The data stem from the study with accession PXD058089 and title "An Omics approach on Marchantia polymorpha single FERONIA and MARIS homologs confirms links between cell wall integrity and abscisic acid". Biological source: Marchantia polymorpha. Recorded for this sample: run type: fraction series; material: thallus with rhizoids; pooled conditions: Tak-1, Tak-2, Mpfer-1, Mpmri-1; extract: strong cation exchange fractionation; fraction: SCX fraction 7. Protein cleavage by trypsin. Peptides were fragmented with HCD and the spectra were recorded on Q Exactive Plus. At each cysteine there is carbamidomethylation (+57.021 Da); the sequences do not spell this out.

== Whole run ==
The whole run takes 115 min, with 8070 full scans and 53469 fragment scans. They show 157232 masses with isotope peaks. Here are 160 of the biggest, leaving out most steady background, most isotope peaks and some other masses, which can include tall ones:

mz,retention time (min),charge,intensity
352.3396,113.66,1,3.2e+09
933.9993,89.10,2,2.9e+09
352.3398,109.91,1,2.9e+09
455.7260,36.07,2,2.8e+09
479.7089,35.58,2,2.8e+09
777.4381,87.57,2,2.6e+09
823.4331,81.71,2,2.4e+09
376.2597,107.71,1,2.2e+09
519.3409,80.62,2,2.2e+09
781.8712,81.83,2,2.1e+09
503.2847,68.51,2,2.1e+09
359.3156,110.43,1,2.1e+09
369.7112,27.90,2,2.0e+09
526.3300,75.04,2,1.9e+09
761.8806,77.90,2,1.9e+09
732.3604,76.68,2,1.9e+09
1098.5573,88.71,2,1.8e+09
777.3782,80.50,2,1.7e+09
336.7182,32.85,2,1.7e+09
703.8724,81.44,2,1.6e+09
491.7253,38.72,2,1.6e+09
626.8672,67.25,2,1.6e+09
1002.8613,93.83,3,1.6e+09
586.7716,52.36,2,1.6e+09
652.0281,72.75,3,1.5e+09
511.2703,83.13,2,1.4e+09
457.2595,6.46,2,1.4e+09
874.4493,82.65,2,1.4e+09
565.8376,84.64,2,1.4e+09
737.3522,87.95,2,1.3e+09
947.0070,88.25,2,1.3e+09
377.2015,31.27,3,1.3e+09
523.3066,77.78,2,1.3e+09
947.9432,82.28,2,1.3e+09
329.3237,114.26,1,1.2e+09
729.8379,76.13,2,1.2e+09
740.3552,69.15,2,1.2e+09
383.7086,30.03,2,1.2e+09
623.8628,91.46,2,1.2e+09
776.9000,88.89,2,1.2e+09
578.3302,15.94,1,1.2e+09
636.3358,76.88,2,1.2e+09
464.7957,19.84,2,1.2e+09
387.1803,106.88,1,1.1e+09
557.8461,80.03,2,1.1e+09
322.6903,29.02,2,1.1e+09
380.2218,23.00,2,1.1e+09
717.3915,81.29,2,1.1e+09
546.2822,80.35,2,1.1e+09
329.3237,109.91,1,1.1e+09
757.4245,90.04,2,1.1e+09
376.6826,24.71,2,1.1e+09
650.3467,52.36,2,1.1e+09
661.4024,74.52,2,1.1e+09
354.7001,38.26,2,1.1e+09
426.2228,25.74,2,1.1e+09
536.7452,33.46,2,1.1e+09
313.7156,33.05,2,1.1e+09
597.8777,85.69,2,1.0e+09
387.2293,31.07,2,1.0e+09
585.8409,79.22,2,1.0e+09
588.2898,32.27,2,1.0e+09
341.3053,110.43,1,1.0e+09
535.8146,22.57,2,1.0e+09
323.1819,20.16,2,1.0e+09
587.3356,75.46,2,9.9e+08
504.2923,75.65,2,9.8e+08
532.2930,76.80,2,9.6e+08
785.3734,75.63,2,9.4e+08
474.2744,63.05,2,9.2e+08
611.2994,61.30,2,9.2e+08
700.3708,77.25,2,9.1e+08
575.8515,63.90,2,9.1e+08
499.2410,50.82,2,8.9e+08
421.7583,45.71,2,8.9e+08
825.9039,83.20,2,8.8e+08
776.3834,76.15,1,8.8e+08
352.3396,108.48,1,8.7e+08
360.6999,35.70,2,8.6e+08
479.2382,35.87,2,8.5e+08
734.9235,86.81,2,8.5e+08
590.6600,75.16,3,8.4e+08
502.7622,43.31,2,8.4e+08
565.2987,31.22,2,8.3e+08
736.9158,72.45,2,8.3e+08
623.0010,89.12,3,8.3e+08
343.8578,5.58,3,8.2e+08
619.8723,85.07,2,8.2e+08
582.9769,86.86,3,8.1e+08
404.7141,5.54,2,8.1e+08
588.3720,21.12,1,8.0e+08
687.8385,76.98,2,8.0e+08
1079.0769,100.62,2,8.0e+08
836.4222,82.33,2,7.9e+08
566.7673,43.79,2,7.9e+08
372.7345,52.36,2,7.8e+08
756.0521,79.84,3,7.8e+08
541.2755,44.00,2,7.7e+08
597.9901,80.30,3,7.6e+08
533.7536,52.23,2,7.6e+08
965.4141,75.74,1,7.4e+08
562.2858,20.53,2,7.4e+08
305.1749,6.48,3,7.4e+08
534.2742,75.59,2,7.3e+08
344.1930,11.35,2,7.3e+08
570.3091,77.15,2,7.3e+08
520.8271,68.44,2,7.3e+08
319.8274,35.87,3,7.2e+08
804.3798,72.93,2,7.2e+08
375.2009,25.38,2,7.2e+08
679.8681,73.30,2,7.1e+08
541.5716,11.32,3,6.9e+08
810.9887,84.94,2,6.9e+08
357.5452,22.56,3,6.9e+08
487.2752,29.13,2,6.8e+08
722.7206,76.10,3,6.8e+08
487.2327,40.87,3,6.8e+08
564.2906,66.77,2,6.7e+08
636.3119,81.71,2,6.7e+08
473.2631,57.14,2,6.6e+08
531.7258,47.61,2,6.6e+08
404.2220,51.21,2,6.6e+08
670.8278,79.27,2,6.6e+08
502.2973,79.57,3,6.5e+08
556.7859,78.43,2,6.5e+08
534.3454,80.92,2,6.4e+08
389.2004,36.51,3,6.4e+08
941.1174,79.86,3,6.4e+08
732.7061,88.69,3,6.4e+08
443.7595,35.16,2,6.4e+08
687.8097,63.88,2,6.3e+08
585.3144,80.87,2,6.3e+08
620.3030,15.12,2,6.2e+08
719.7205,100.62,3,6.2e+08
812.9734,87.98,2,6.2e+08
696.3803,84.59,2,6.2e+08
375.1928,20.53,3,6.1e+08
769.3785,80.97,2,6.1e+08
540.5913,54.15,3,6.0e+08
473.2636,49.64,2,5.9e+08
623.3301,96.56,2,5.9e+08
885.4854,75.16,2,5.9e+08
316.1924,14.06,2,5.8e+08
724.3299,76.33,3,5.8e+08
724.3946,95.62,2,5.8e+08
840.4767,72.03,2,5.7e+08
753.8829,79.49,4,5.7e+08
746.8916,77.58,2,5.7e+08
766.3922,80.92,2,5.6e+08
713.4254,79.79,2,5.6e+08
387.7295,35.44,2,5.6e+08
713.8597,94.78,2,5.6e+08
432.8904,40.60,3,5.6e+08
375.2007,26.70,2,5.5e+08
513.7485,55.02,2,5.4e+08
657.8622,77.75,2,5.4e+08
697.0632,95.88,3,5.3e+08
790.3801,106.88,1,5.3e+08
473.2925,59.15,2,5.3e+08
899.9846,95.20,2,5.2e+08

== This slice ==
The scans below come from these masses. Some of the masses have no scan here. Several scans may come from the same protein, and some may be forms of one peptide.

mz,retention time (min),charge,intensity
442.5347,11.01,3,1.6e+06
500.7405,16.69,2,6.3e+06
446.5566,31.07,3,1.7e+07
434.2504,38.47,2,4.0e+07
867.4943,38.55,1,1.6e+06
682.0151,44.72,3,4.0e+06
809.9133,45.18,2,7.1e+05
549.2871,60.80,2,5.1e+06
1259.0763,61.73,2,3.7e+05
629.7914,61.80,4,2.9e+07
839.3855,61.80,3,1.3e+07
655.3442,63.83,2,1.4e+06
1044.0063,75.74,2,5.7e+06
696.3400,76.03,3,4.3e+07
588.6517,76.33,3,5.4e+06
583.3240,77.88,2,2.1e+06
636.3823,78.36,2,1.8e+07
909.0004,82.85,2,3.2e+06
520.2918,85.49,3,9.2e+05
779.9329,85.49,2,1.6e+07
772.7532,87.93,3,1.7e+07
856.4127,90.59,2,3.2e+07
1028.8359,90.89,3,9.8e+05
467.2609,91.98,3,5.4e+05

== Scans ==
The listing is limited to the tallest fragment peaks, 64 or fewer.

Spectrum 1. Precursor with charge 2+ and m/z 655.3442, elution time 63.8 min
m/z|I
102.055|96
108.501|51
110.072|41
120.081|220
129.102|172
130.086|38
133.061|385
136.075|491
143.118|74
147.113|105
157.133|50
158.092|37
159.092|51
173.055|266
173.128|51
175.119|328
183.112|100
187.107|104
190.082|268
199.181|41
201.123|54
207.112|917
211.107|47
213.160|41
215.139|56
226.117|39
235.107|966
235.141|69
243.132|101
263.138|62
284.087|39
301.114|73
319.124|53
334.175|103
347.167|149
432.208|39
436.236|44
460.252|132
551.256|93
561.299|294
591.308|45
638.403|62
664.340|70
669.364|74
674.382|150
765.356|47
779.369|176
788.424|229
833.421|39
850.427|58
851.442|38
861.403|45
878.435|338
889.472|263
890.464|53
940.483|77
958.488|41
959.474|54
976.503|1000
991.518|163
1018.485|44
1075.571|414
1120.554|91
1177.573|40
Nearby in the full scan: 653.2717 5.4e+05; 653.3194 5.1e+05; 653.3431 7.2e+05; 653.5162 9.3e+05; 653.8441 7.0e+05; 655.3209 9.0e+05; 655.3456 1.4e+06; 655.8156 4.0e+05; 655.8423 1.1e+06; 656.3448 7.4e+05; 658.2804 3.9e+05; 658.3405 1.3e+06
Ions assigned: 175.119: y1 +R; 347.167: y3 +GD; 460.252: y4 +L; 561.299: y5 +T; 674.382: y6 +L; 788.424: y7 +N; 889.472: y8 +T; 976.503: y9 +S; 1075.571: y10 +V; 235.107: b2 +AY; 334.175: b3 +V; 850.427: b8; 158.092: y1-NH3; 436.236: y8-H2O^2+; 958.488: y9-H2O; 959.474: y9-NH3; 207.112: a2; 173.055: internal GD; 187.107: internal VS; 215.139: internal LT; 235.141: internal YV-CO; 263.138: internal YV; 136.075: imm(Y)
Candidate peptides: {"AYVSTNLTLGDR": "very strong, 99%"}

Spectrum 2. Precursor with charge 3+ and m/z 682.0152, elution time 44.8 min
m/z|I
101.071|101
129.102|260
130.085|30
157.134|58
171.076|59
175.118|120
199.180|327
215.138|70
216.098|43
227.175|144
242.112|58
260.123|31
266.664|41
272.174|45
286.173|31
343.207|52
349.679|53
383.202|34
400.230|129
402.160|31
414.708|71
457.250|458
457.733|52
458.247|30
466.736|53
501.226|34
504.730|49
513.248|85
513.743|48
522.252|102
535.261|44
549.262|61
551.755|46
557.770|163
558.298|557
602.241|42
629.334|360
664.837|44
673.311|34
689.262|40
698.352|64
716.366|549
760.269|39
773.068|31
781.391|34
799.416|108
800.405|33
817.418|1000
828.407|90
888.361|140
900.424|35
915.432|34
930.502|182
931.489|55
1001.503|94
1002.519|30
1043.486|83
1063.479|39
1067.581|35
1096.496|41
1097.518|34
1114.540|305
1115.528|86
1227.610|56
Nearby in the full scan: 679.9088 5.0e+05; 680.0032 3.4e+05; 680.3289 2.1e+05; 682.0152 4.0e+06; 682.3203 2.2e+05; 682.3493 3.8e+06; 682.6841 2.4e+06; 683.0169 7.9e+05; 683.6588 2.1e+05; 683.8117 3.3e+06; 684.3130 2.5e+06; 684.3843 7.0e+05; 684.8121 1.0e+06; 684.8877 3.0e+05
Ions assigned: 175.118: y1 +R; 343.207: y3 +PA; 400.230: y4 +G; 457.250: y5 +G; 558.298: y6 +T; 629.334: y7 +A; 716.366: y8 +S; 817.418: y9 +T; 930.502: y10 +I; 227.175: b2 +II; 828.407: b7; 414.708: b7^2+; 915.432: b8 +S; 522.252: b9^2+ +Q; 1114.540: b10 +A; 557.770: b10^2+; 1227.610: b11 +I; 664.837: b12^2+ +T; 383.202: y4-NH3; 698.352: y8-H2O; 349.679: y8-H2O^2+; 900.424: y18-H2O^2+; 513.248: b9-H2O^2+; 513.743: b9-NH3^2+; 549.262: b10-NH3^2+; 199.180: a2; 215.138: internal IT; 216.098: internal SQ; 242.112: internal TSA-H2O; 260.123: internal TSA; 286.173: internal AIT; 402.160: internal DSQA; 101.071: imm(Q)
Candidate peptides: {"IIKDDQDSQAITSATGGPAR": "very strong, 99%"}

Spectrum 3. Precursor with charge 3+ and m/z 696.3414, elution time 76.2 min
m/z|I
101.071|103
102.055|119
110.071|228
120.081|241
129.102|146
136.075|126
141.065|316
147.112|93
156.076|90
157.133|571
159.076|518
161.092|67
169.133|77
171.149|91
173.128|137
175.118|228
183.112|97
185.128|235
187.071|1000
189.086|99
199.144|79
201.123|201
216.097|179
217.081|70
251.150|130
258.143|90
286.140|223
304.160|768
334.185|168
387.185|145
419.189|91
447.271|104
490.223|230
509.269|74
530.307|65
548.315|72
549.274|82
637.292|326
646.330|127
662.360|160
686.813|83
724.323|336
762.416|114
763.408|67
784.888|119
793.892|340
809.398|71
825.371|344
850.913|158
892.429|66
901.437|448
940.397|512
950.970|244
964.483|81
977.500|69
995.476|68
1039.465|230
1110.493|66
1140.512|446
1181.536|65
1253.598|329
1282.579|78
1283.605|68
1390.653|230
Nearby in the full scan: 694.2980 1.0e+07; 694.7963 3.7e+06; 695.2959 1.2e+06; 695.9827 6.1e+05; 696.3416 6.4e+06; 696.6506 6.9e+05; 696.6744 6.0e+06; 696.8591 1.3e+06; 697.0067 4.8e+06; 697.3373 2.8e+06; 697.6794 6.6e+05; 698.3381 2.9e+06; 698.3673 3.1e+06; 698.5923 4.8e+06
Ions assigned: 175.118: y1 +R; 304.160: y2 +E; 419.189: y3 +D; 490.223: y4 +A; 637.292: y5 +F; 724.323: y6 +S; 825.371: y7 +T; 940.397: y8 +D; 1039.465: y9 +V; 1140.512: y10 +T; 1253.598: y11 +L; 1390.653: y12 +H; 793.892: y14^2+ +PV; 850.913: y15^2+ +N; 901.437: y16^2+ +T; 950.970: y17^2+ +V; 187.071: b2 +GE; 286.140: b3 +V; 387.185: b4 +T; 892.429: b17^2+; 784.888: y14-H2O^2+; 159.076: a2; 258.143: a3; 161.092: internal TS-CO; 173.128: internal VT-CO; 183.112: internal VT-H2O; 189.086: internal TS; 201.123: internal VT; 216.097: internal TN; 217.081: internal DT; 251.150: internal HL; 334.185: internal PVH; 447.271: internal PVHL; 548.315: internal PVHLT; 102.055: imm(E); 110.071: imm(H); 120.081: imm(F)
Candidate peptides: {"GEVTNPVHLTVDTSFADER": "very strong, 99%"}

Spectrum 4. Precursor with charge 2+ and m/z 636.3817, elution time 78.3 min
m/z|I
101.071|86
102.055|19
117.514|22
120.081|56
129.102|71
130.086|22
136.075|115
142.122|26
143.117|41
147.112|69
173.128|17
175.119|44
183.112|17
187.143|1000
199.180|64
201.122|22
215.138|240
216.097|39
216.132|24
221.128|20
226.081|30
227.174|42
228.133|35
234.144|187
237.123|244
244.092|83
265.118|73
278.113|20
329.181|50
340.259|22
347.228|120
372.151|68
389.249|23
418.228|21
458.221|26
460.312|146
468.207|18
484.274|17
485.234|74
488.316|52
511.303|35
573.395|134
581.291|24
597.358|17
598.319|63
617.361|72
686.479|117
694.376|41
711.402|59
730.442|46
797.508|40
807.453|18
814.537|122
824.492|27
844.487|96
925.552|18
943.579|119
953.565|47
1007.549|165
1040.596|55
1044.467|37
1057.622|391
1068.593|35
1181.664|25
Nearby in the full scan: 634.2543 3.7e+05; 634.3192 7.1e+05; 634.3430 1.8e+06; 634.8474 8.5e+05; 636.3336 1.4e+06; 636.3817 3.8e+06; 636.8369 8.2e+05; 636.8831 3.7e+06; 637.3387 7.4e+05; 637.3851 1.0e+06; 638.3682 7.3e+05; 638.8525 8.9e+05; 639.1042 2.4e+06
Ions assigned: 147.112: y1 +K; 234.144: y2 +S; 347.228: y3 +L; 460.312: y4 +L; 573.395: y5 +I; 686.479: y6 +I; 814.537: y7 +Q; 943.579: y8 +E; 1057.622: y9 +N; 215.138: b2 +TL; 329.181: b3 +N; 458.221: b4 +E; 129.102: y1-H2O; 130.086: y1-NH3; 216.132: y2-H2O; 797.508: y7-NH3; 1040.596: y9-NH3; 187.143: a2; 173.128: internal LS-CO; 183.112: internal LS-H2O; 199.180: internal II-CO; 201.122: internal LS; 216.097: internal NE-CO; 226.081: internal NE-H2O; 227.174: internal II; 228.133: internal LN; 244.092: internal NE; 340.259: internal IIL; 372.151: internal NEQ; 484.274: internal EQII; 485.234: internal LNEQ; 101.071: imm(Q); 102.055: imm(E)
Candidate peptides: {"TLNEQIILLSK": "very strong, 99%"}
Further peaks fit a co-eluting peptide: TYYNLEVLTR/2 at m/z 636.33, with 175.119: y1; 265.118: b2; 389.249: y3; 488.316: y4; 617.361: y5; 730.442: y6; 844.487: y7; 1007.549: y8

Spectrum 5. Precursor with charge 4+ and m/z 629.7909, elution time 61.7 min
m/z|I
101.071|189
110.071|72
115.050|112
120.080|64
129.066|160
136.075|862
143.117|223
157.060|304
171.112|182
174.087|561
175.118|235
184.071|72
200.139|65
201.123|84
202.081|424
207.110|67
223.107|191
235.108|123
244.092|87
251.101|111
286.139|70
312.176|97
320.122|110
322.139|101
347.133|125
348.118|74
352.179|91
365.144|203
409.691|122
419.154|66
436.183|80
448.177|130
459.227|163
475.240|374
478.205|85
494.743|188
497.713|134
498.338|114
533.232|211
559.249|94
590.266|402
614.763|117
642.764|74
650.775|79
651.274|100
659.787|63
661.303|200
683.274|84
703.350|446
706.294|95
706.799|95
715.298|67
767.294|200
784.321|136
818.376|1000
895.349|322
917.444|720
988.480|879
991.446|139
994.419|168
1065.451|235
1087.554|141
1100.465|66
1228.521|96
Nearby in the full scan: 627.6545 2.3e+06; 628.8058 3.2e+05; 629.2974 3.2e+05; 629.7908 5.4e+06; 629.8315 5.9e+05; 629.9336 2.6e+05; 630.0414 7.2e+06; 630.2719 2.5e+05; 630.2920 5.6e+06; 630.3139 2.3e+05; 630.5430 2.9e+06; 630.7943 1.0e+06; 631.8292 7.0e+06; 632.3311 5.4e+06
Ions assigned: 175.118: y1 +R; 312.176: y2 +H; 475.240: y3 +Y; 590.266: y4 +D; 703.350: y5 +I; 352.179: y5^2+; 818.376: y6 +D; 409.691: y6^2+; 917.444: y7 +V; 459.227: y7^2+; 988.480: y8 +A; 494.743: y8^2+; 1087.554: y9 +V; 991.446: y17^2+; 661.303: y17^3+; 202.081: b2 +NS; 365.144: b3 +Y; 436.183: b4 +A; 651.274: b12^2+; 715.298: b13^2+ +Q; 184.071: b2-H2O; 347.133: b3-H2O; 348.118: b3-NH3; 419.154: b4-NH3; 642.764: b12-NH3^2+; 706.294: b13-H2O^2+; 174.087: a2; 143.117: internal AV-CO; 171.112: internal AV; 207.110: internal YA-CO; 223.107: internal SY-CO; 235.108: internal YA; 244.092: internal NE; 251.101: internal SY; 286.139: internal AVD; 322.139: internal SYA; 478.205: internal PHNE; 101.071: imm(Q); 110.071: imm(H); 136.075: imm(Y); 706.799: b13-H2O^2+ iso1
Candidate peptides: {"NSYAVPHNESSDQVAVDIDYHR": "very strong, 99%"}

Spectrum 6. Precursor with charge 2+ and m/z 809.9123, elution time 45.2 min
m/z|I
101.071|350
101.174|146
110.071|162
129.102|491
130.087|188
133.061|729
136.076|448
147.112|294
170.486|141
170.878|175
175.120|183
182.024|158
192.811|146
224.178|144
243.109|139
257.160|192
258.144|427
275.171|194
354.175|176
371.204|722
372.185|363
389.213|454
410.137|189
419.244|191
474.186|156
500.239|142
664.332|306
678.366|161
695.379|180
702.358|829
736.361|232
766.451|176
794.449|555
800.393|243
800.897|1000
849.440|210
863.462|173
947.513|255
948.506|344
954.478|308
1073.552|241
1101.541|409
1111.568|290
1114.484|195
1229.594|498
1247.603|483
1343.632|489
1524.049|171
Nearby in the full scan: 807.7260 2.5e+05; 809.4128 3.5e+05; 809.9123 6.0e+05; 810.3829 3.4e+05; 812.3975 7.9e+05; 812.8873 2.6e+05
Ions assigned: 147.112: y1 +K; 275.171: y2 +Q; 389.213: y3 +N; 664.332: y5 +FQ; 1247.603: y11; 702.358: y12^2+ +R; 371.204: b3 +VDR; 695.379: b7; 794.449: b8 +V; 954.478: b9 +C; 1101.541: b10 +F; 1229.594: b11 +Q; 1343.632: b12 +N; 736.361: b13^2+ +Q; 129.102: y1-H2O; 130.087: y1-NH3; 257.160: y2-H2O; 258.144: y2-NH3; 372.185: y3-NH3; 500.239: y4-NH3; 354.175: b3-NH3; 678.366: b7-NH3; 766.451: a8; 1073.552: a10; 800.393: p-H2O^2+; 800.897: p-NH3^2+; 243.109: internal QN; 101.071: imm(Q)
Candidate peptides: {"VDRPAGVVCFQNQK at M+1": "very strong, 99%"}

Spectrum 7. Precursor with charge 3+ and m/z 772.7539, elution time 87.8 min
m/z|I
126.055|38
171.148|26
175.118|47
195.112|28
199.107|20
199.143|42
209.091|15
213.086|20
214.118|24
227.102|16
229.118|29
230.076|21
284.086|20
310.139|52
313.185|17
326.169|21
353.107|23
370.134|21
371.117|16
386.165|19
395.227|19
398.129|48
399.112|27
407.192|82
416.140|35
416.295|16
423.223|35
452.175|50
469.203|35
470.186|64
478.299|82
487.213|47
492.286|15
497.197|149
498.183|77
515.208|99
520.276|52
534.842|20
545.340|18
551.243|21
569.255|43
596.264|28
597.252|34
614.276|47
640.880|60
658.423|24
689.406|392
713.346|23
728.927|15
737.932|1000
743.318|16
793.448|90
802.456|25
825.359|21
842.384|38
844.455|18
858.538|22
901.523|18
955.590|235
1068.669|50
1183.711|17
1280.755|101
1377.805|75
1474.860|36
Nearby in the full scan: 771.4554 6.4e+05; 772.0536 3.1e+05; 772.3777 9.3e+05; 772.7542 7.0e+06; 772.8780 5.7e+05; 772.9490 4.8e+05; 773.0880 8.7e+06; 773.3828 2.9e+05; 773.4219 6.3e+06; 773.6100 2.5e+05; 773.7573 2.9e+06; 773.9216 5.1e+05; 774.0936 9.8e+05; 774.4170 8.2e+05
Ions assigned: 175.118: y1 +R; 416.295: y3 +LK; 545.340: y4 +E; 658.423: y5 +L; 858.538: y7 +SL; 955.590: y8 +P; 478.299: y8^2+; 1068.669: y9 +I; 534.842: y9^2+; 1183.711: y10 +D; 1280.755: y11 +P; 640.880: y11^2+; 1377.805: y12 +P; 689.406: y12^2+; 1474.860: y13 +P; 737.932: y13^2+; 802.456: y14^2+ +E; 901.523: y16^2+ +VV; 416.140: b4; 515.208: b5 +V; 614.276: b6 +V; 713.346: b7 +V; 842.384: b8 +E; 728.927: y13-H2O^2+; 793.448: y14-H2O^2+; 284.086: b3-H2O; 398.129: b4-H2O; 399.112: b4-NH3; 497.197: b5-H2O; 498.183: b5-NH3; 596.264: b6-H2O; 597.252: b6-NH3; 825.359: b8-NH3; 487.213: a5; 171.148: internal VV-CO; 195.112: internal PP; 199.107: internal EP-CO; 199.143: internal VV; 209.091: internal EP-H2O; 213.086: internal PD; 214.118: internal NV; 227.102: internal EP; 229.118: internal VE; 230.076: internal DN; 310.139: internal PPD; 313.185: internal NVV; 326.169: internal VEP; 386.165: internal GDNV; 407.192: internal PPPD; 423.223: internal VEPP; 520.276: internal PPPDI
Candidate peptides: {"EGDNVVVEPPPDIPSLLELKR": "very strong, 99%"}

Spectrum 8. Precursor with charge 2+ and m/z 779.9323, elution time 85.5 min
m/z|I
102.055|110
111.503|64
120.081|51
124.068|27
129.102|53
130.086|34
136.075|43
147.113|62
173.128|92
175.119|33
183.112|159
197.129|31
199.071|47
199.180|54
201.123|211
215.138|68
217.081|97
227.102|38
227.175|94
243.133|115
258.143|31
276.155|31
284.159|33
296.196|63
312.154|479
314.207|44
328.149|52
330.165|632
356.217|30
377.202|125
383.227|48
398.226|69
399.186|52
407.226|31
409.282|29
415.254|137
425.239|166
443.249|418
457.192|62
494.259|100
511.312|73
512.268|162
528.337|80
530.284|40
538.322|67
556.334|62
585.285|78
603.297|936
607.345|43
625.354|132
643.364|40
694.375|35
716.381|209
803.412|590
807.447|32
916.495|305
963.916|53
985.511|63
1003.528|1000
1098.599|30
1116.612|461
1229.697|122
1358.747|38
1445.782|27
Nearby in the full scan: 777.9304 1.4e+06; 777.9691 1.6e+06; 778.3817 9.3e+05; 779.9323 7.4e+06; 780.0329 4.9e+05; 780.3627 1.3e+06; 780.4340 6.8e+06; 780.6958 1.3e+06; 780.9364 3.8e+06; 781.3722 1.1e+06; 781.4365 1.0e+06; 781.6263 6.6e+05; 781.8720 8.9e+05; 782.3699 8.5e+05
Ions assigned: 147.113: y1 +K; 276.155: y2 +E; 377.202: y3 +T; 603.297: y5 +PE; 716.381: y6 +L; 803.412: y7 +S; 916.495: y8 +L; 1003.528: y9 +S; 1116.612: y10 +L; 1229.697: y11 +L; 1358.747: y12 +E; 1445.782: y13 +S; 201.123: b2 +LS; 330.165: b3 +E; 443.249: b4 +L; 556.334: b5 +L; 643.364: b6 +S; 129.102: y1-H2O; 130.086: y1-NH3; 258.143: y2-H2O; 585.285: y5-H2O; 985.511: y9-H2O; 1098.599: y10-H2O; 183.112: b2-H2O; 312.154: b3-H2O; 425.239: b4-H2O; 538.322: b5-H2O; 625.354: b6-H2O; 173.128: a2; 415.254: a4; 528.337: a5; 199.071: internal SE-H2O; 199.180: internal LL-CO; 215.138: internal EL-CO; 217.081: internal SE; 227.102: internal PE; 227.175: internal LL; 243.133: internal EL; 296.196: internal LLS-H2O; 314.207: internal LLS; 328.149: internal PET; 356.217: internal ELL; 457.192: internal PETE; 102.055: imm(E)
Candidate peptides: {"LSELLSLSLPETEK": "very strong, 99%"}

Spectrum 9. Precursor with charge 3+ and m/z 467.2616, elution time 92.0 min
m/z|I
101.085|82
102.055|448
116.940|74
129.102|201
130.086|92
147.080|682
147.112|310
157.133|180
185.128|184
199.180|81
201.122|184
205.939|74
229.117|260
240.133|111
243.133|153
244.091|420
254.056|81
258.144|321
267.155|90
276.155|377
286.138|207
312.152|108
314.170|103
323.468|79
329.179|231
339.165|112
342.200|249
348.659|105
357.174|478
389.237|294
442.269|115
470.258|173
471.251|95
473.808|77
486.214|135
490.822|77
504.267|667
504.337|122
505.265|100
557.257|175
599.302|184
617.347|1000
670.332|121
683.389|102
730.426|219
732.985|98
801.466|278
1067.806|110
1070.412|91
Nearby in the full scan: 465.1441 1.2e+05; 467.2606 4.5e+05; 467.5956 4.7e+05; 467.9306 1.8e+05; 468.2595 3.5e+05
Ions assigned: 147.112: y1 +K; 276.155: y2 +E; 389.237: y3 +I; 504.267: y4 +D; 617.347: y5 +L; 730.426: y6 +L; 801.466: y7 +A; 229.117: b2 +LD; 286.138: b3 +G; 357.174: b4 +A; 470.258: b5 +I; 599.302: b6 +E; 670.332: b7 +A; 129.102: y1-H2O; 130.086: y1-NH3; 339.165: b4-H2O; 201.122: a2; 258.144: a3; 329.179: a4; 157.133: internal AI-CO; 185.128: internal AI; 243.133: internal IE; 244.091: internal DGA; 314.170: internal AIE; 342.200: internal LLD; 102.055: imm(E)
Candidate peptides: {"LDGAIEALLDIEK": "very strong, 99%"}

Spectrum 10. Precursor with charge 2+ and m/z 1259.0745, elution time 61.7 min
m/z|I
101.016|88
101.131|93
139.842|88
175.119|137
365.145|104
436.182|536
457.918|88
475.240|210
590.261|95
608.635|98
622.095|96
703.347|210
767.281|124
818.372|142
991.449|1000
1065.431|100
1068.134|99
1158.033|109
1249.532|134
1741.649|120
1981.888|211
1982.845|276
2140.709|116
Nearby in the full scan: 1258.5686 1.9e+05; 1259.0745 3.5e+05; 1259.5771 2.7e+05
Ions assigned: 175.119: y1 +R; 475.240: y3 +YH; 590.261: y4 +D; 703.347: y5 +I; 818.372: y6 +D; 1981.888: y17; 991.449: y17^2+; 1158.033: y20^2+ +YAV; 365.145: b3 +NSY; 436.182: b4 +A
Candidate peptides: {"NSYAVPHNESSDQVAVDIDYHR at M+1": "strong, 90%"}

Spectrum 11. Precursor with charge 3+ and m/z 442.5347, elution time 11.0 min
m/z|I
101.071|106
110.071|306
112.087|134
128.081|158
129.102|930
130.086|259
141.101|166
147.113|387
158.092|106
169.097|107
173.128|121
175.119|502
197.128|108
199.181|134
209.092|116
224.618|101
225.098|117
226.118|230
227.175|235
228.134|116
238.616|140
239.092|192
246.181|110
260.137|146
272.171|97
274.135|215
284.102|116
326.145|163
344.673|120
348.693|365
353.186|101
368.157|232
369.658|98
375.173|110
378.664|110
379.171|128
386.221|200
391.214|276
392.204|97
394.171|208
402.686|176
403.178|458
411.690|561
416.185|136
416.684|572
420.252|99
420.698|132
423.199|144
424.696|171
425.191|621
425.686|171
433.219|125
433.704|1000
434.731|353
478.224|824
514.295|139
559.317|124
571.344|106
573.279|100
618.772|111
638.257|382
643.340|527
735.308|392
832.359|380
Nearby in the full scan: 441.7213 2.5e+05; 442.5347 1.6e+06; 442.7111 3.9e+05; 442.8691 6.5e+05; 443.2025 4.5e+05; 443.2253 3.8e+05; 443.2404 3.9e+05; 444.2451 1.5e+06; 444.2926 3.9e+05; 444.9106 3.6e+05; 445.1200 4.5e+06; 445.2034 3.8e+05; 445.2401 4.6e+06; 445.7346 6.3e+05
Ions assigned: 175.119: y1 +R; 478.224: y4 +SSE; 638.257: y5 +C; 735.308: y6 +P; 368.157: y6^2+; 832.359: y7 +P; 416.684: y7^2+; 169.097: b2 +AP; 344.673: b7^2+; 158.092: y1-NH3; 618.772: y11-H2O^2+; 375.173: b4-H2O; 238.616: b5-H2O^2+; 573.279: b6-H2O; 141.101: a2; 228.134: a3; 326.145: internal SHT; 423.199: internal PSHT; 433.219: internal HTPP; 110.071: imm(H); 112.087: imm(R-NH3)
Candidate peptides: {"APSHTPPCSSER": "very strong, 99%"}

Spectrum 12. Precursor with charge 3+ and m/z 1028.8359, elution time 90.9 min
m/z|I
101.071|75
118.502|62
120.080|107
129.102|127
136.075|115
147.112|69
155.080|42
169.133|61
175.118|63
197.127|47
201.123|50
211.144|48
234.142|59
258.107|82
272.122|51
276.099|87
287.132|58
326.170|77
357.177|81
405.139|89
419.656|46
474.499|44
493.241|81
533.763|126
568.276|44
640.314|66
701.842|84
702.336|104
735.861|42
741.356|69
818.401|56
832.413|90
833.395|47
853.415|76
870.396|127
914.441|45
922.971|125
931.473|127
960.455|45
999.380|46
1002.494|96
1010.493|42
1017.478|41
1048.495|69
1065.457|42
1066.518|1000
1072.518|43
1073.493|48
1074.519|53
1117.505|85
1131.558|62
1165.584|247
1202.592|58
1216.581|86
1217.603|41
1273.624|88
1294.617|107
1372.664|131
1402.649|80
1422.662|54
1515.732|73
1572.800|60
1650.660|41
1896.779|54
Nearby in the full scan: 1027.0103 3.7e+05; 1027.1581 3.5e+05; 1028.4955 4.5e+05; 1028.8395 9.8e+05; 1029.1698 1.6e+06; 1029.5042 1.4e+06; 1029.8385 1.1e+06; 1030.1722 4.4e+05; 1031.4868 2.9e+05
Ions assigned: 147.112: y1 +K; 234.142: y2 +S; 493.241: y5 +GAM; 640.314: y6 +F; 741.356: y7 +T; 870.396: y8 +E; 1066.518: y10 +PV; 533.763: y10^2+; 1165.584: y11 +V; 1294.617: y12 +E; 832.413: b7; 931.473: b8 +V; 1131.558: b10 +AE; 1202.592: b11 +A; 1273.624: b12 +A; 701.842: b13^2+ +E; 960.455: b17^2+; 129.102: y1-H2O; 1048.495: y10-H2O; 833.395: y15-NH3^2+; 169.133: internal VP-CO; 197.127: internal VP; 258.107: internal EQ; 272.122: internal AEA; 276.099: internal M(+15.99)Q; 326.170: internal EVP; 357.177: internal QEV; 405.139: internal M(+15.99)QE; 101.071: imm(Q); 120.080: imm(F)
Candidate peptides: {"IKEEQGFVAEAAELM(+15.99)QEVPVETFGAMSK": "very strong, 99%"}

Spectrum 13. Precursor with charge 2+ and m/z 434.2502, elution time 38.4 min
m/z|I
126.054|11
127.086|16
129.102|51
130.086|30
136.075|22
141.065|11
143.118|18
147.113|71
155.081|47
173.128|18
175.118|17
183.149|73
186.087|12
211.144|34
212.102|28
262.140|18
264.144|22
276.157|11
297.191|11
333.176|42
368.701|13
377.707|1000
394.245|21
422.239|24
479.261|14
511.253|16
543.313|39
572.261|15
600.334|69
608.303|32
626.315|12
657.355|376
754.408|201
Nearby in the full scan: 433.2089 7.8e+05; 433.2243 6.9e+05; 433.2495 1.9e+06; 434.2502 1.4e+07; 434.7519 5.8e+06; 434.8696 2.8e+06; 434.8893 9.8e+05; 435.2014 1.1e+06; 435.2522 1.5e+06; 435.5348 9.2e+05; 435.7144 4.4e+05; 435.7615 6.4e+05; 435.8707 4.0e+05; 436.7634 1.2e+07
Ions assigned: 147.113: y1 +K; 276.157: y2 +E; 333.176: y3 +G; 543.313: y5 +PL; 600.334: y6 +G; 657.355: y7 +G; 754.408: y8 +P; 377.707: y8^2+; 211.144: b2 +LP; 422.239: b5 +GGP; 129.102: y1-H2O; 130.086: y1-NH3; 368.701: y8-H2O^2+; 183.149: a2; 394.245: a5; 127.086: internal PG-CO; 155.081: internal PG; 212.102: internal PGG; 479.261: internal PGGPLG
Candidate peptides: {"LPGGPLGEK": "very strong, 99%"}

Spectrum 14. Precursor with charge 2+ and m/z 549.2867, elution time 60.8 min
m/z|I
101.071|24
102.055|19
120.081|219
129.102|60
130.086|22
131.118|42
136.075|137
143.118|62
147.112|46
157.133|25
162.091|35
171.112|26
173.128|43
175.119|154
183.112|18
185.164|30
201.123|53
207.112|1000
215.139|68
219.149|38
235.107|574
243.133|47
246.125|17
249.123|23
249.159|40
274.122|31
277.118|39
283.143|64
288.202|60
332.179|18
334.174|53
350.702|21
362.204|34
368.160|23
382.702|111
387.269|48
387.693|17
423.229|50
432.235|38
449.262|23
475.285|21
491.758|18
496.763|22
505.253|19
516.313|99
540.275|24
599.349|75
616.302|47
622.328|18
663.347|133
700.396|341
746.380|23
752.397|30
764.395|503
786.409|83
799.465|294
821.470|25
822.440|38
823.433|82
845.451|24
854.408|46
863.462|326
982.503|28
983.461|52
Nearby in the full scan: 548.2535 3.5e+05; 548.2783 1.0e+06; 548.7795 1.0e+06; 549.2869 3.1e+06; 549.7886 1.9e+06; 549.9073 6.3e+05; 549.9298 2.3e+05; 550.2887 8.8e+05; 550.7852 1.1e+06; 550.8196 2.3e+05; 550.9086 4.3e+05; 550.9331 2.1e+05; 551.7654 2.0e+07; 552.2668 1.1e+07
Ions assigned: 175.119: y1 +R; 288.202: y2 +I; 387.269: y3 +V; 516.313: y4 +E; 663.347: y5 +M(+15.99); 332.179: y5^2+; 764.395: y6 +T; 382.702: y6^2+; 863.462: y7 +V; 432.235: y7^2+; 235.107: b2 +SF; 334.174: b3 +V; 599.349: y5-CH4SO; 700.396: y6-CH4SO; 746.380: y6-H2O; 350.702: y6-CH4SO^2+; 799.465: y7-CH4SO; 845.451: y7-H2O; 423.229: y7-H2O^2+; 496.763: y8-H2O^2+; 207.112: a2; 540.275: p-H2O^2+; 173.128: internal VT-CO; 183.112: internal VT-H2O; 201.123: internal VT; 102.055: imm(E); 120.081: imm(F)
Candidate peptides: {"SFVTM(+15.99)EVIR": "very strong, 99%"}

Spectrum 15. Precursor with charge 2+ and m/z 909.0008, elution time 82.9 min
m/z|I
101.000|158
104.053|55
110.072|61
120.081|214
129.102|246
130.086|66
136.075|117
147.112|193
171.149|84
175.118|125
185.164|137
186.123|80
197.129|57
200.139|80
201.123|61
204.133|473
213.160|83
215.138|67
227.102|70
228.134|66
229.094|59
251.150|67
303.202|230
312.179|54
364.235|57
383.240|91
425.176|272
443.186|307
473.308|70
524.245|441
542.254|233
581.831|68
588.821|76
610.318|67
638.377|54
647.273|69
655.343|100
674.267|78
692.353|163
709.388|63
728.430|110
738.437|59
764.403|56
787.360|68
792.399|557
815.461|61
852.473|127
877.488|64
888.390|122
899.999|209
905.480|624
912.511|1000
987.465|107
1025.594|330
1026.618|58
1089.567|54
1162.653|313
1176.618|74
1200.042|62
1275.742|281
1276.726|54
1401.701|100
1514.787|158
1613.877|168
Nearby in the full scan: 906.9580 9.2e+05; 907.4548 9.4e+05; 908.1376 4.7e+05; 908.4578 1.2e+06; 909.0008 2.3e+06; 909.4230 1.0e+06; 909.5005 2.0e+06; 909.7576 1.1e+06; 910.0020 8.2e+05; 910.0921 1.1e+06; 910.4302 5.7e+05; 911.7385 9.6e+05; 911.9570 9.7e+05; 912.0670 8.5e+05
Ions assigned: 147.112: y1 +K; 204.133: y2 +G; 303.202: y3 +V; 473.308: y5 +GL; 728.430: y8 +GPT; 815.461: y9 +S; 912.511: y10 +P; 1025.594: y11 +L; 1162.653: y12 +H; 581.831: y12^2+; 1275.742: y13 +L; 638.377: y13^2+; 738.437: y15^2+ +TV; 852.473: y18^2+ +GGN; 443.186: b5; 542.254: b6 +V; 655.343: b7 +L; 792.399: b8 +H; 905.480: b9 +L; 1089.567: b11 +PS; 1401.701: b15; 1514.787: b16 +L; 1613.877: b17 +V; 129.102: y1-H2O; 130.086: y1-NH3; 186.123: y2-H2O; 425.176: b5-H2O; 524.245: b6-H2O; 692.353: b15-H2O^2+; 764.403: a8; 877.488: a9; 899.999: p-H2O^2+; 185.164: internal VL-CO; 201.123: internal TV; 213.160: internal VL; 229.094: internal GGN; 251.150: internal LH; 364.235: internal LHL; 110.072: imm(H)
Candidate peptides: {"(+42.01)-AGGNTVLHLPSGPTGLVGK": "very strong, 99%"}

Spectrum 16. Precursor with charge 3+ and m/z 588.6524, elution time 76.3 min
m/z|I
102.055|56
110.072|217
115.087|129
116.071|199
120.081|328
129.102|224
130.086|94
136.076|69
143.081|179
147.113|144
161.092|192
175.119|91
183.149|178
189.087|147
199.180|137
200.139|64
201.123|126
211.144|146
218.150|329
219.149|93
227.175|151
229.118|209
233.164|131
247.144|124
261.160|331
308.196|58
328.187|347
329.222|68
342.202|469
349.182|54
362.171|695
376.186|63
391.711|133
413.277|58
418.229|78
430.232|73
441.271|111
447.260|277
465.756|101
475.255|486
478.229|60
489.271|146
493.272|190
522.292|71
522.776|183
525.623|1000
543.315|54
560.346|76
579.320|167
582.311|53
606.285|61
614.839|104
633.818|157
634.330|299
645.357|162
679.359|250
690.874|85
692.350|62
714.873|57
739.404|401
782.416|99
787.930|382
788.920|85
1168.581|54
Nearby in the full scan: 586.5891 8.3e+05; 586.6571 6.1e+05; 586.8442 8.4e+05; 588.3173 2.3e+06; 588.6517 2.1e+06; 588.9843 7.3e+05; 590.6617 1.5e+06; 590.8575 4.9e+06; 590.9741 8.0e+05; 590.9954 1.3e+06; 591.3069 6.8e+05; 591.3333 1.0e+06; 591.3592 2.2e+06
Ions assigned: 147.113: y1 +K; 218.150: y2 +A; 418.229: y4 +AE; 645.357: y6 +NL; 782.416: y7 +H; 391.711: y7^2+; 634.330: y12^2+; 690.874: y13^2+ +I; 739.404: y14^2+ +P; 493.272: y14^3+; 787.930: y15^2+ +P; 525.623: y15^3+; 189.087: b2 +ST; 129.102: y1-H2O; 130.086: y1-NH3; 200.139: y2-H2O; 201.123: y2-NH3; 161.092: a2; 582.311: p-H2O^3+; 308.196: internal PPI; 328.187: internal IVD; 522.292: internal PPIVD; 102.055: imm(E); 110.072: imm(H)
Candidate peptides: {"STPPIVDASLHNLAEAK at M+1": "very strong, 99%"}

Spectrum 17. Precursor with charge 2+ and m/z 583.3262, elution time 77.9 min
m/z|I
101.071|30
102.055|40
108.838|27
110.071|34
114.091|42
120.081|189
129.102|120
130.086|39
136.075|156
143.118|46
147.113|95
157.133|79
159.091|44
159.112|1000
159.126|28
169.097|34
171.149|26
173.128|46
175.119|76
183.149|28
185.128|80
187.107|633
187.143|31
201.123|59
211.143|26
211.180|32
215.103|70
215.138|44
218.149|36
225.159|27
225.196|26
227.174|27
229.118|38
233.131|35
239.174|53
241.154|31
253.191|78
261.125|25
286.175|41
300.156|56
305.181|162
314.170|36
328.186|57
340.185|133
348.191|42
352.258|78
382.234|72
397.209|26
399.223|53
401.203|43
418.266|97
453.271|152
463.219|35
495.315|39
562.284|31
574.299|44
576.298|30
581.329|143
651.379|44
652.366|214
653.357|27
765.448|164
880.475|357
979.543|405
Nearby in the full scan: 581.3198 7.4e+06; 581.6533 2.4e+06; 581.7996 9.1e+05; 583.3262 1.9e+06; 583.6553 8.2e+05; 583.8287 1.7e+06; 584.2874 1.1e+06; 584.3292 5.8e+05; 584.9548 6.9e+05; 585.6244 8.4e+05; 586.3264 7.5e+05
Ions assigned: 147.113: y1 +K; 218.149: y2 +A; 305.181: y3 +S; 418.266: y4 +L; 581.329: y5 +Y; 652.366: y6 +A; 765.448: y7 +L; 880.475: y8 +D; 979.543: y9 +V; 187.107: b2 +SV; 286.175: b3 +V; 401.203: b4 +D; 129.102: y1-H2O; 130.086: y1-NH3; 201.123: y2-NH3; 169.097: b2-H2O; 159.112: a2; 157.133: internal LA-CO; 185.128: internal LA; 215.103: internal VD; 229.118: internal DL; 300.156: internal DLA; 314.170: internal VVD; 328.186: internal VDL; 348.191: internal LAY; 399.223: internal VDLA; 463.219: internal DLAY; 136.075: imm(Y)
Candidate peptides: {"SVVDLAYLSAK": "very strong, 99%"}

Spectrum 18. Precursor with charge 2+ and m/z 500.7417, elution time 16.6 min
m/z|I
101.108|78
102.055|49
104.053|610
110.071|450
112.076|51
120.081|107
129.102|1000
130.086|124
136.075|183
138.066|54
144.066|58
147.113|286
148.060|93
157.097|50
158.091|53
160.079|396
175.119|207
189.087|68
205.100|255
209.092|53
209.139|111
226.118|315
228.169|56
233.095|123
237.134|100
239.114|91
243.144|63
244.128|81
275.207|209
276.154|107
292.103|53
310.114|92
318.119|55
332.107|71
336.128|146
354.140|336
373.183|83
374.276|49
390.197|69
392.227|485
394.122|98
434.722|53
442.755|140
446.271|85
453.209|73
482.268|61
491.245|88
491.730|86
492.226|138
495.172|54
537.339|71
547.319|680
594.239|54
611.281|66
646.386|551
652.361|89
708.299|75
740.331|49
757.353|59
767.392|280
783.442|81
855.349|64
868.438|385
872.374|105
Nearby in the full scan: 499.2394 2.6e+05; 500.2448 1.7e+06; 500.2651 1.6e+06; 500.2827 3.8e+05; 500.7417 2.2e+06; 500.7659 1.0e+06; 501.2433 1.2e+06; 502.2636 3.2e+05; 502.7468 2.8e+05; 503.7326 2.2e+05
Ions assigned: 148.060: y1 +E; 276.154: y2 +K; 390.197: y3 +N; 757.353: y6 +GYF; 872.374: y7 +D; 244.128: b2 +KD; 611.281: b5 +GYF; 855.349: y7-NH3; 226.118: b2-H2O; 708.299: b6-NH3; 101.108: a1; 491.730: p-H2O^2+; 492.226: p-NH3^2+; 102.055: imm(E); 120.081: imm(F); 136.075: imm(Y)
Candidate peptides: {"KDGYFNKE": "strong, 90%"}
Further peaks fit a co-eluting peptide: MTDDYVKK/2 at m/z 500.24, with 147.113: y1; 233.095: b2; 275.207: y2; 374.276: y3; 537.339: y4; 652.361: y5; 767.392: y6; 868.438: y7

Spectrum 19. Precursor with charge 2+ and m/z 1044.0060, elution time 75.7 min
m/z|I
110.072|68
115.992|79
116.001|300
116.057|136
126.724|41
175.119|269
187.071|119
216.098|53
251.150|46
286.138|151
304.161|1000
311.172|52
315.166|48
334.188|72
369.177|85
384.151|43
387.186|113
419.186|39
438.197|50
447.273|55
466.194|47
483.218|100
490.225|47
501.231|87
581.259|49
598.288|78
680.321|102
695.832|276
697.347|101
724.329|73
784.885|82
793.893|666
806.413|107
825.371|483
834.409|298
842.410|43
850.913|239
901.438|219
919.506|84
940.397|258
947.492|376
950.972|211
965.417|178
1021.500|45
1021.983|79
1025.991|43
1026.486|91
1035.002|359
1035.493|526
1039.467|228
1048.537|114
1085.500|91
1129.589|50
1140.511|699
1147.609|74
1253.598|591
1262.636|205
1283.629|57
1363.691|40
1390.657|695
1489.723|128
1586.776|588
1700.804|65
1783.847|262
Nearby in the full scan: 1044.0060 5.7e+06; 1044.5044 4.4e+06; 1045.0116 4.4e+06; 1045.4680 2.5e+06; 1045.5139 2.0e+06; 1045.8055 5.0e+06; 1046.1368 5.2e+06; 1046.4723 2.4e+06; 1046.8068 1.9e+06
The same neutral mass as scan 3, at another charge and at about the same time. The peaks in common include scan 3's y9, y10, y11, y12, y14^2+, y15^2+, y16^2+ and y17^2+.
Ions assigned: 175.119: y1 +R; 304.161: y2 +E; 419.186: y3 +D; 490.225: y4 +A; 724.329: y6 +SF; 825.371: y7 +T; 940.397: y8 +D; 1039.467: y9 +V; 1140.511: y10 +T; 1253.598: y11 +L; 1390.657: y12 +H; 695.832: y12^2+; 1489.723: y13 +V; 1586.776: y14 +P; 793.893: y14^2+; 850.913: y15^2+ +N; 901.438: y16^2+ +T; 950.972: y17^2+ +V; 187.071: b2 +GE; 286.138: b3 +V; 387.186: b4 +T; 501.231: b5 +N; 598.288: b6 +P; 697.347: b7 +V; 834.409: b8 +H; 947.492: b9 +L; 1048.537: b10 +T; 1147.609: b11 +V; 1262.636: b12 +D; 1363.691: b13 +T; 1783.847: b17; 784.885: y14-H2O^2+; 369.177: b4-H2O; 483.218: b5-H2O; 581.259: b6-NH3; 680.321: b7-NH3; 1129.589: b11-H2O; 806.413: a8; 1035.002: p-H2O^2+; 1035.493: p-NH3^2+; 216.098: internal TN; 251.150: internal HL; 311.172: internal NPV; 315.166: internal VTN; 334.188: internal PVH; 447.273: internal PVHL; 110.072: imm(H)
Candidate peptides: {"GEVTNPVHLTVDTSFADER": "very strong, 99%"}

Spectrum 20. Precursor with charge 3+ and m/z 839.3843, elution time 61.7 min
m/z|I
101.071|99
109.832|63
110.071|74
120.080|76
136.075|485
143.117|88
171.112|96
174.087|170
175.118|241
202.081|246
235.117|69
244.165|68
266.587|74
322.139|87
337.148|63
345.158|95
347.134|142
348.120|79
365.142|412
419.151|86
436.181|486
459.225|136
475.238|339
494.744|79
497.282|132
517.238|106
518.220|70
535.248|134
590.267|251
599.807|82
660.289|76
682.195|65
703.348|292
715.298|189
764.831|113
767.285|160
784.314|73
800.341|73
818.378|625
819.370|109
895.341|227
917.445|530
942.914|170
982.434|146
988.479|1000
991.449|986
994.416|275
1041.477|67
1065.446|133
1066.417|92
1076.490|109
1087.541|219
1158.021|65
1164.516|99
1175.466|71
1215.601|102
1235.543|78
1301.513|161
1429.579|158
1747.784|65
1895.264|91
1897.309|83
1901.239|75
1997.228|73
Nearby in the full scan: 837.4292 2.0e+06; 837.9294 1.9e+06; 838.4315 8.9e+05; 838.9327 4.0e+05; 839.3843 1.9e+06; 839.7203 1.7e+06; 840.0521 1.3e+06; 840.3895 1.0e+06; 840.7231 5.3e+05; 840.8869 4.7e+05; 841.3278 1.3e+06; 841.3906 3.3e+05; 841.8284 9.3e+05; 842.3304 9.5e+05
Same neutral mass as scan 5, at another charge and at about the same time. Shared peaks include scan 5's y5, y6, y7, y7^2+, y8, y8^2+, y9 and y17^2+.
Ions assigned: 175.118: y1 +R; 475.238: y3 +YH; 590.267: y4 +D; 703.348: y5 +I; 818.378: y6 +D; 917.445: y7 +V; 459.225: y7^2+; 988.479: y8 +A; 494.744: y8^2+; 1087.541: y9 +V; 1215.601: y10 +Q; 1747.784: y15; 942.914: y16^2+ +H; 991.449: y17^2+ +P; 1076.490: y19^2+ +AV; 1158.021: y20^2+ +Y; 202.081: b2 +NS; 365.142: b3 +Y; 436.181: b4 +A; 535.248: b5 +V; 1301.513: b12; 1429.579: b13 +Q; 715.298: b13^2+; 764.831: b14^2+ +V; 800.341: b15^2+ +A; 982.434: y17-H2O^2+; 347.134: b3-H2O; 348.120: b3-NH3; 419.151: b4-NH3; 517.238: b5-H2O; 518.220: b5-NH3; 994.416: b9-H2O; 174.087: a2; 337.148: a3; 143.117: internal AV-CO; 171.112: internal AV; 235.117: internal PH; 322.139: internal SYA; 101.071: imm(Q); 110.071: imm(H); 136.075: imm(Y)
Candidate peptides: {"NSYAVPHNESSDQVAVDIDYHR": "very strong, 99%"}

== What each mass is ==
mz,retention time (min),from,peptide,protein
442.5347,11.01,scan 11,APSHTPPCSSER,CHCH domain-containing protein (A0A176W6K6)
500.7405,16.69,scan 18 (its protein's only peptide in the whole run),KDGYFNKE,Photosystem I subunit O (A0A176VGC9) (rests on one peptide)
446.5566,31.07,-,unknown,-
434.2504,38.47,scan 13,LPGGPLGEK,PCI domain-containing protein (A0A176W226)
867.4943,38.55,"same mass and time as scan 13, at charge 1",LPGGPLGEK,PCI domain-containing protein (A0A176W226)
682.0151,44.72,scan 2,IIKDDQDSQAITSATGGPAR,CHCH domain-containing protein (A0A176W6K6)
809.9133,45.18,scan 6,VDRPAGVVCFQNQK at M+1,PCI domain-containing protein (A0A176W226)
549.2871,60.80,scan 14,SFVTM(+15.99)EVIR,PCI domain-containing protein (A0A176W226)
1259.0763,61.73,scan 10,NSYAVPHNESSDQVAVDIDYHR at M+1,Eukaryotic translation initiation factor 3 subunit F (A0A176VM70)
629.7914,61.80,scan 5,NSYAVPHNESSDQVAVDIDYHR,Eukaryotic translation initiation factor 3 subunit F (A0A176VM70)
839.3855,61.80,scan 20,NSYAVPHNESSDQVAVDIDYHR,Eukaryotic translation initiation factor 3 subunit F (A0A176VM70)
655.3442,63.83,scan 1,AYVSTNLTLGDR,Eukaryotic translation initiation factor 3 subunit F (A0A176VM70)
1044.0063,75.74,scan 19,GEVTNPVHLTVDTSFADER,Eukaryotic translation initiation factor 3 subunit F (A0A176VM70)
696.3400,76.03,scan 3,GEVTNPVHLTVDTSFADER,Eukaryotic translation initiation factor 3 subunit F (A0A176VM70)
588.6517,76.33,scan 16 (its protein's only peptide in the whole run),STPPIVDASLHNLAEAK at M+1,ACB domain-containing protein (A0A176VJE2) (rests on one peptide)
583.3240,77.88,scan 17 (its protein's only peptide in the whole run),SVVDLAYLSAK,DEAD-box RNA helicase (A0AAF6BC97) (rests on one peptide)
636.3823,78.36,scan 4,TLNEQIILLSK,PCI domain-containing protein (A0A176W226)
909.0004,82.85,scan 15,(+42.01)-AGGNTVLHLPSGPTGLVGK,Eukaryotic translation initiation factor 3 subunit F (A0A176VM70)
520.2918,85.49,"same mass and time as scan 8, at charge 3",LSELLSLSLPETEK,PCI domain-containing protein (A0A176W226)
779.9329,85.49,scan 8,LSELLSLSLPETEK,PCI domain-containing protein (A0A176W226)
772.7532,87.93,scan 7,EGDNVVVEPPPDIPSLLELKR,PCI domain-containing protein (A0A176W226)
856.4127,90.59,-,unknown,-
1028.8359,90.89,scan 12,IKEEQGFVAEAAELM(+15.99)QEVPVETFGAMSK,PCI domain-containing protein (A0A176W226)
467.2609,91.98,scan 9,LDGAIEALLDIEK,PCI domain-containing protein (A0A176W226)

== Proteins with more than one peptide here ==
- Scans 1, 3, 5, 10, 15, 19 and 20: 4 peptides of Eukaryotic translation initiation factor 3 subunit F (AXG93_3719s1290, A0A176VM70). These scans cover residues 2-20, 61-82, 121-139 and 144-155 of its 285 residues.
- Scans 2 and 11: 2 peptides of CHCH domain-containing protein (AXG93_2490s1440, A0A176W6K6). These scans cover residues 46-65 and 139-150 of its 191 residues.
- Scans 4, 6, 7, 8, 9, 12, 13 and 14: 8 peptides of PCI domain-containing protein (AXG93_900s1060, A0A176W226). These scans cover residues 157-169, 199-209, 269-296, 344-364, 448-456, 474-482, 511-524 and 539-552 of its 593 residues.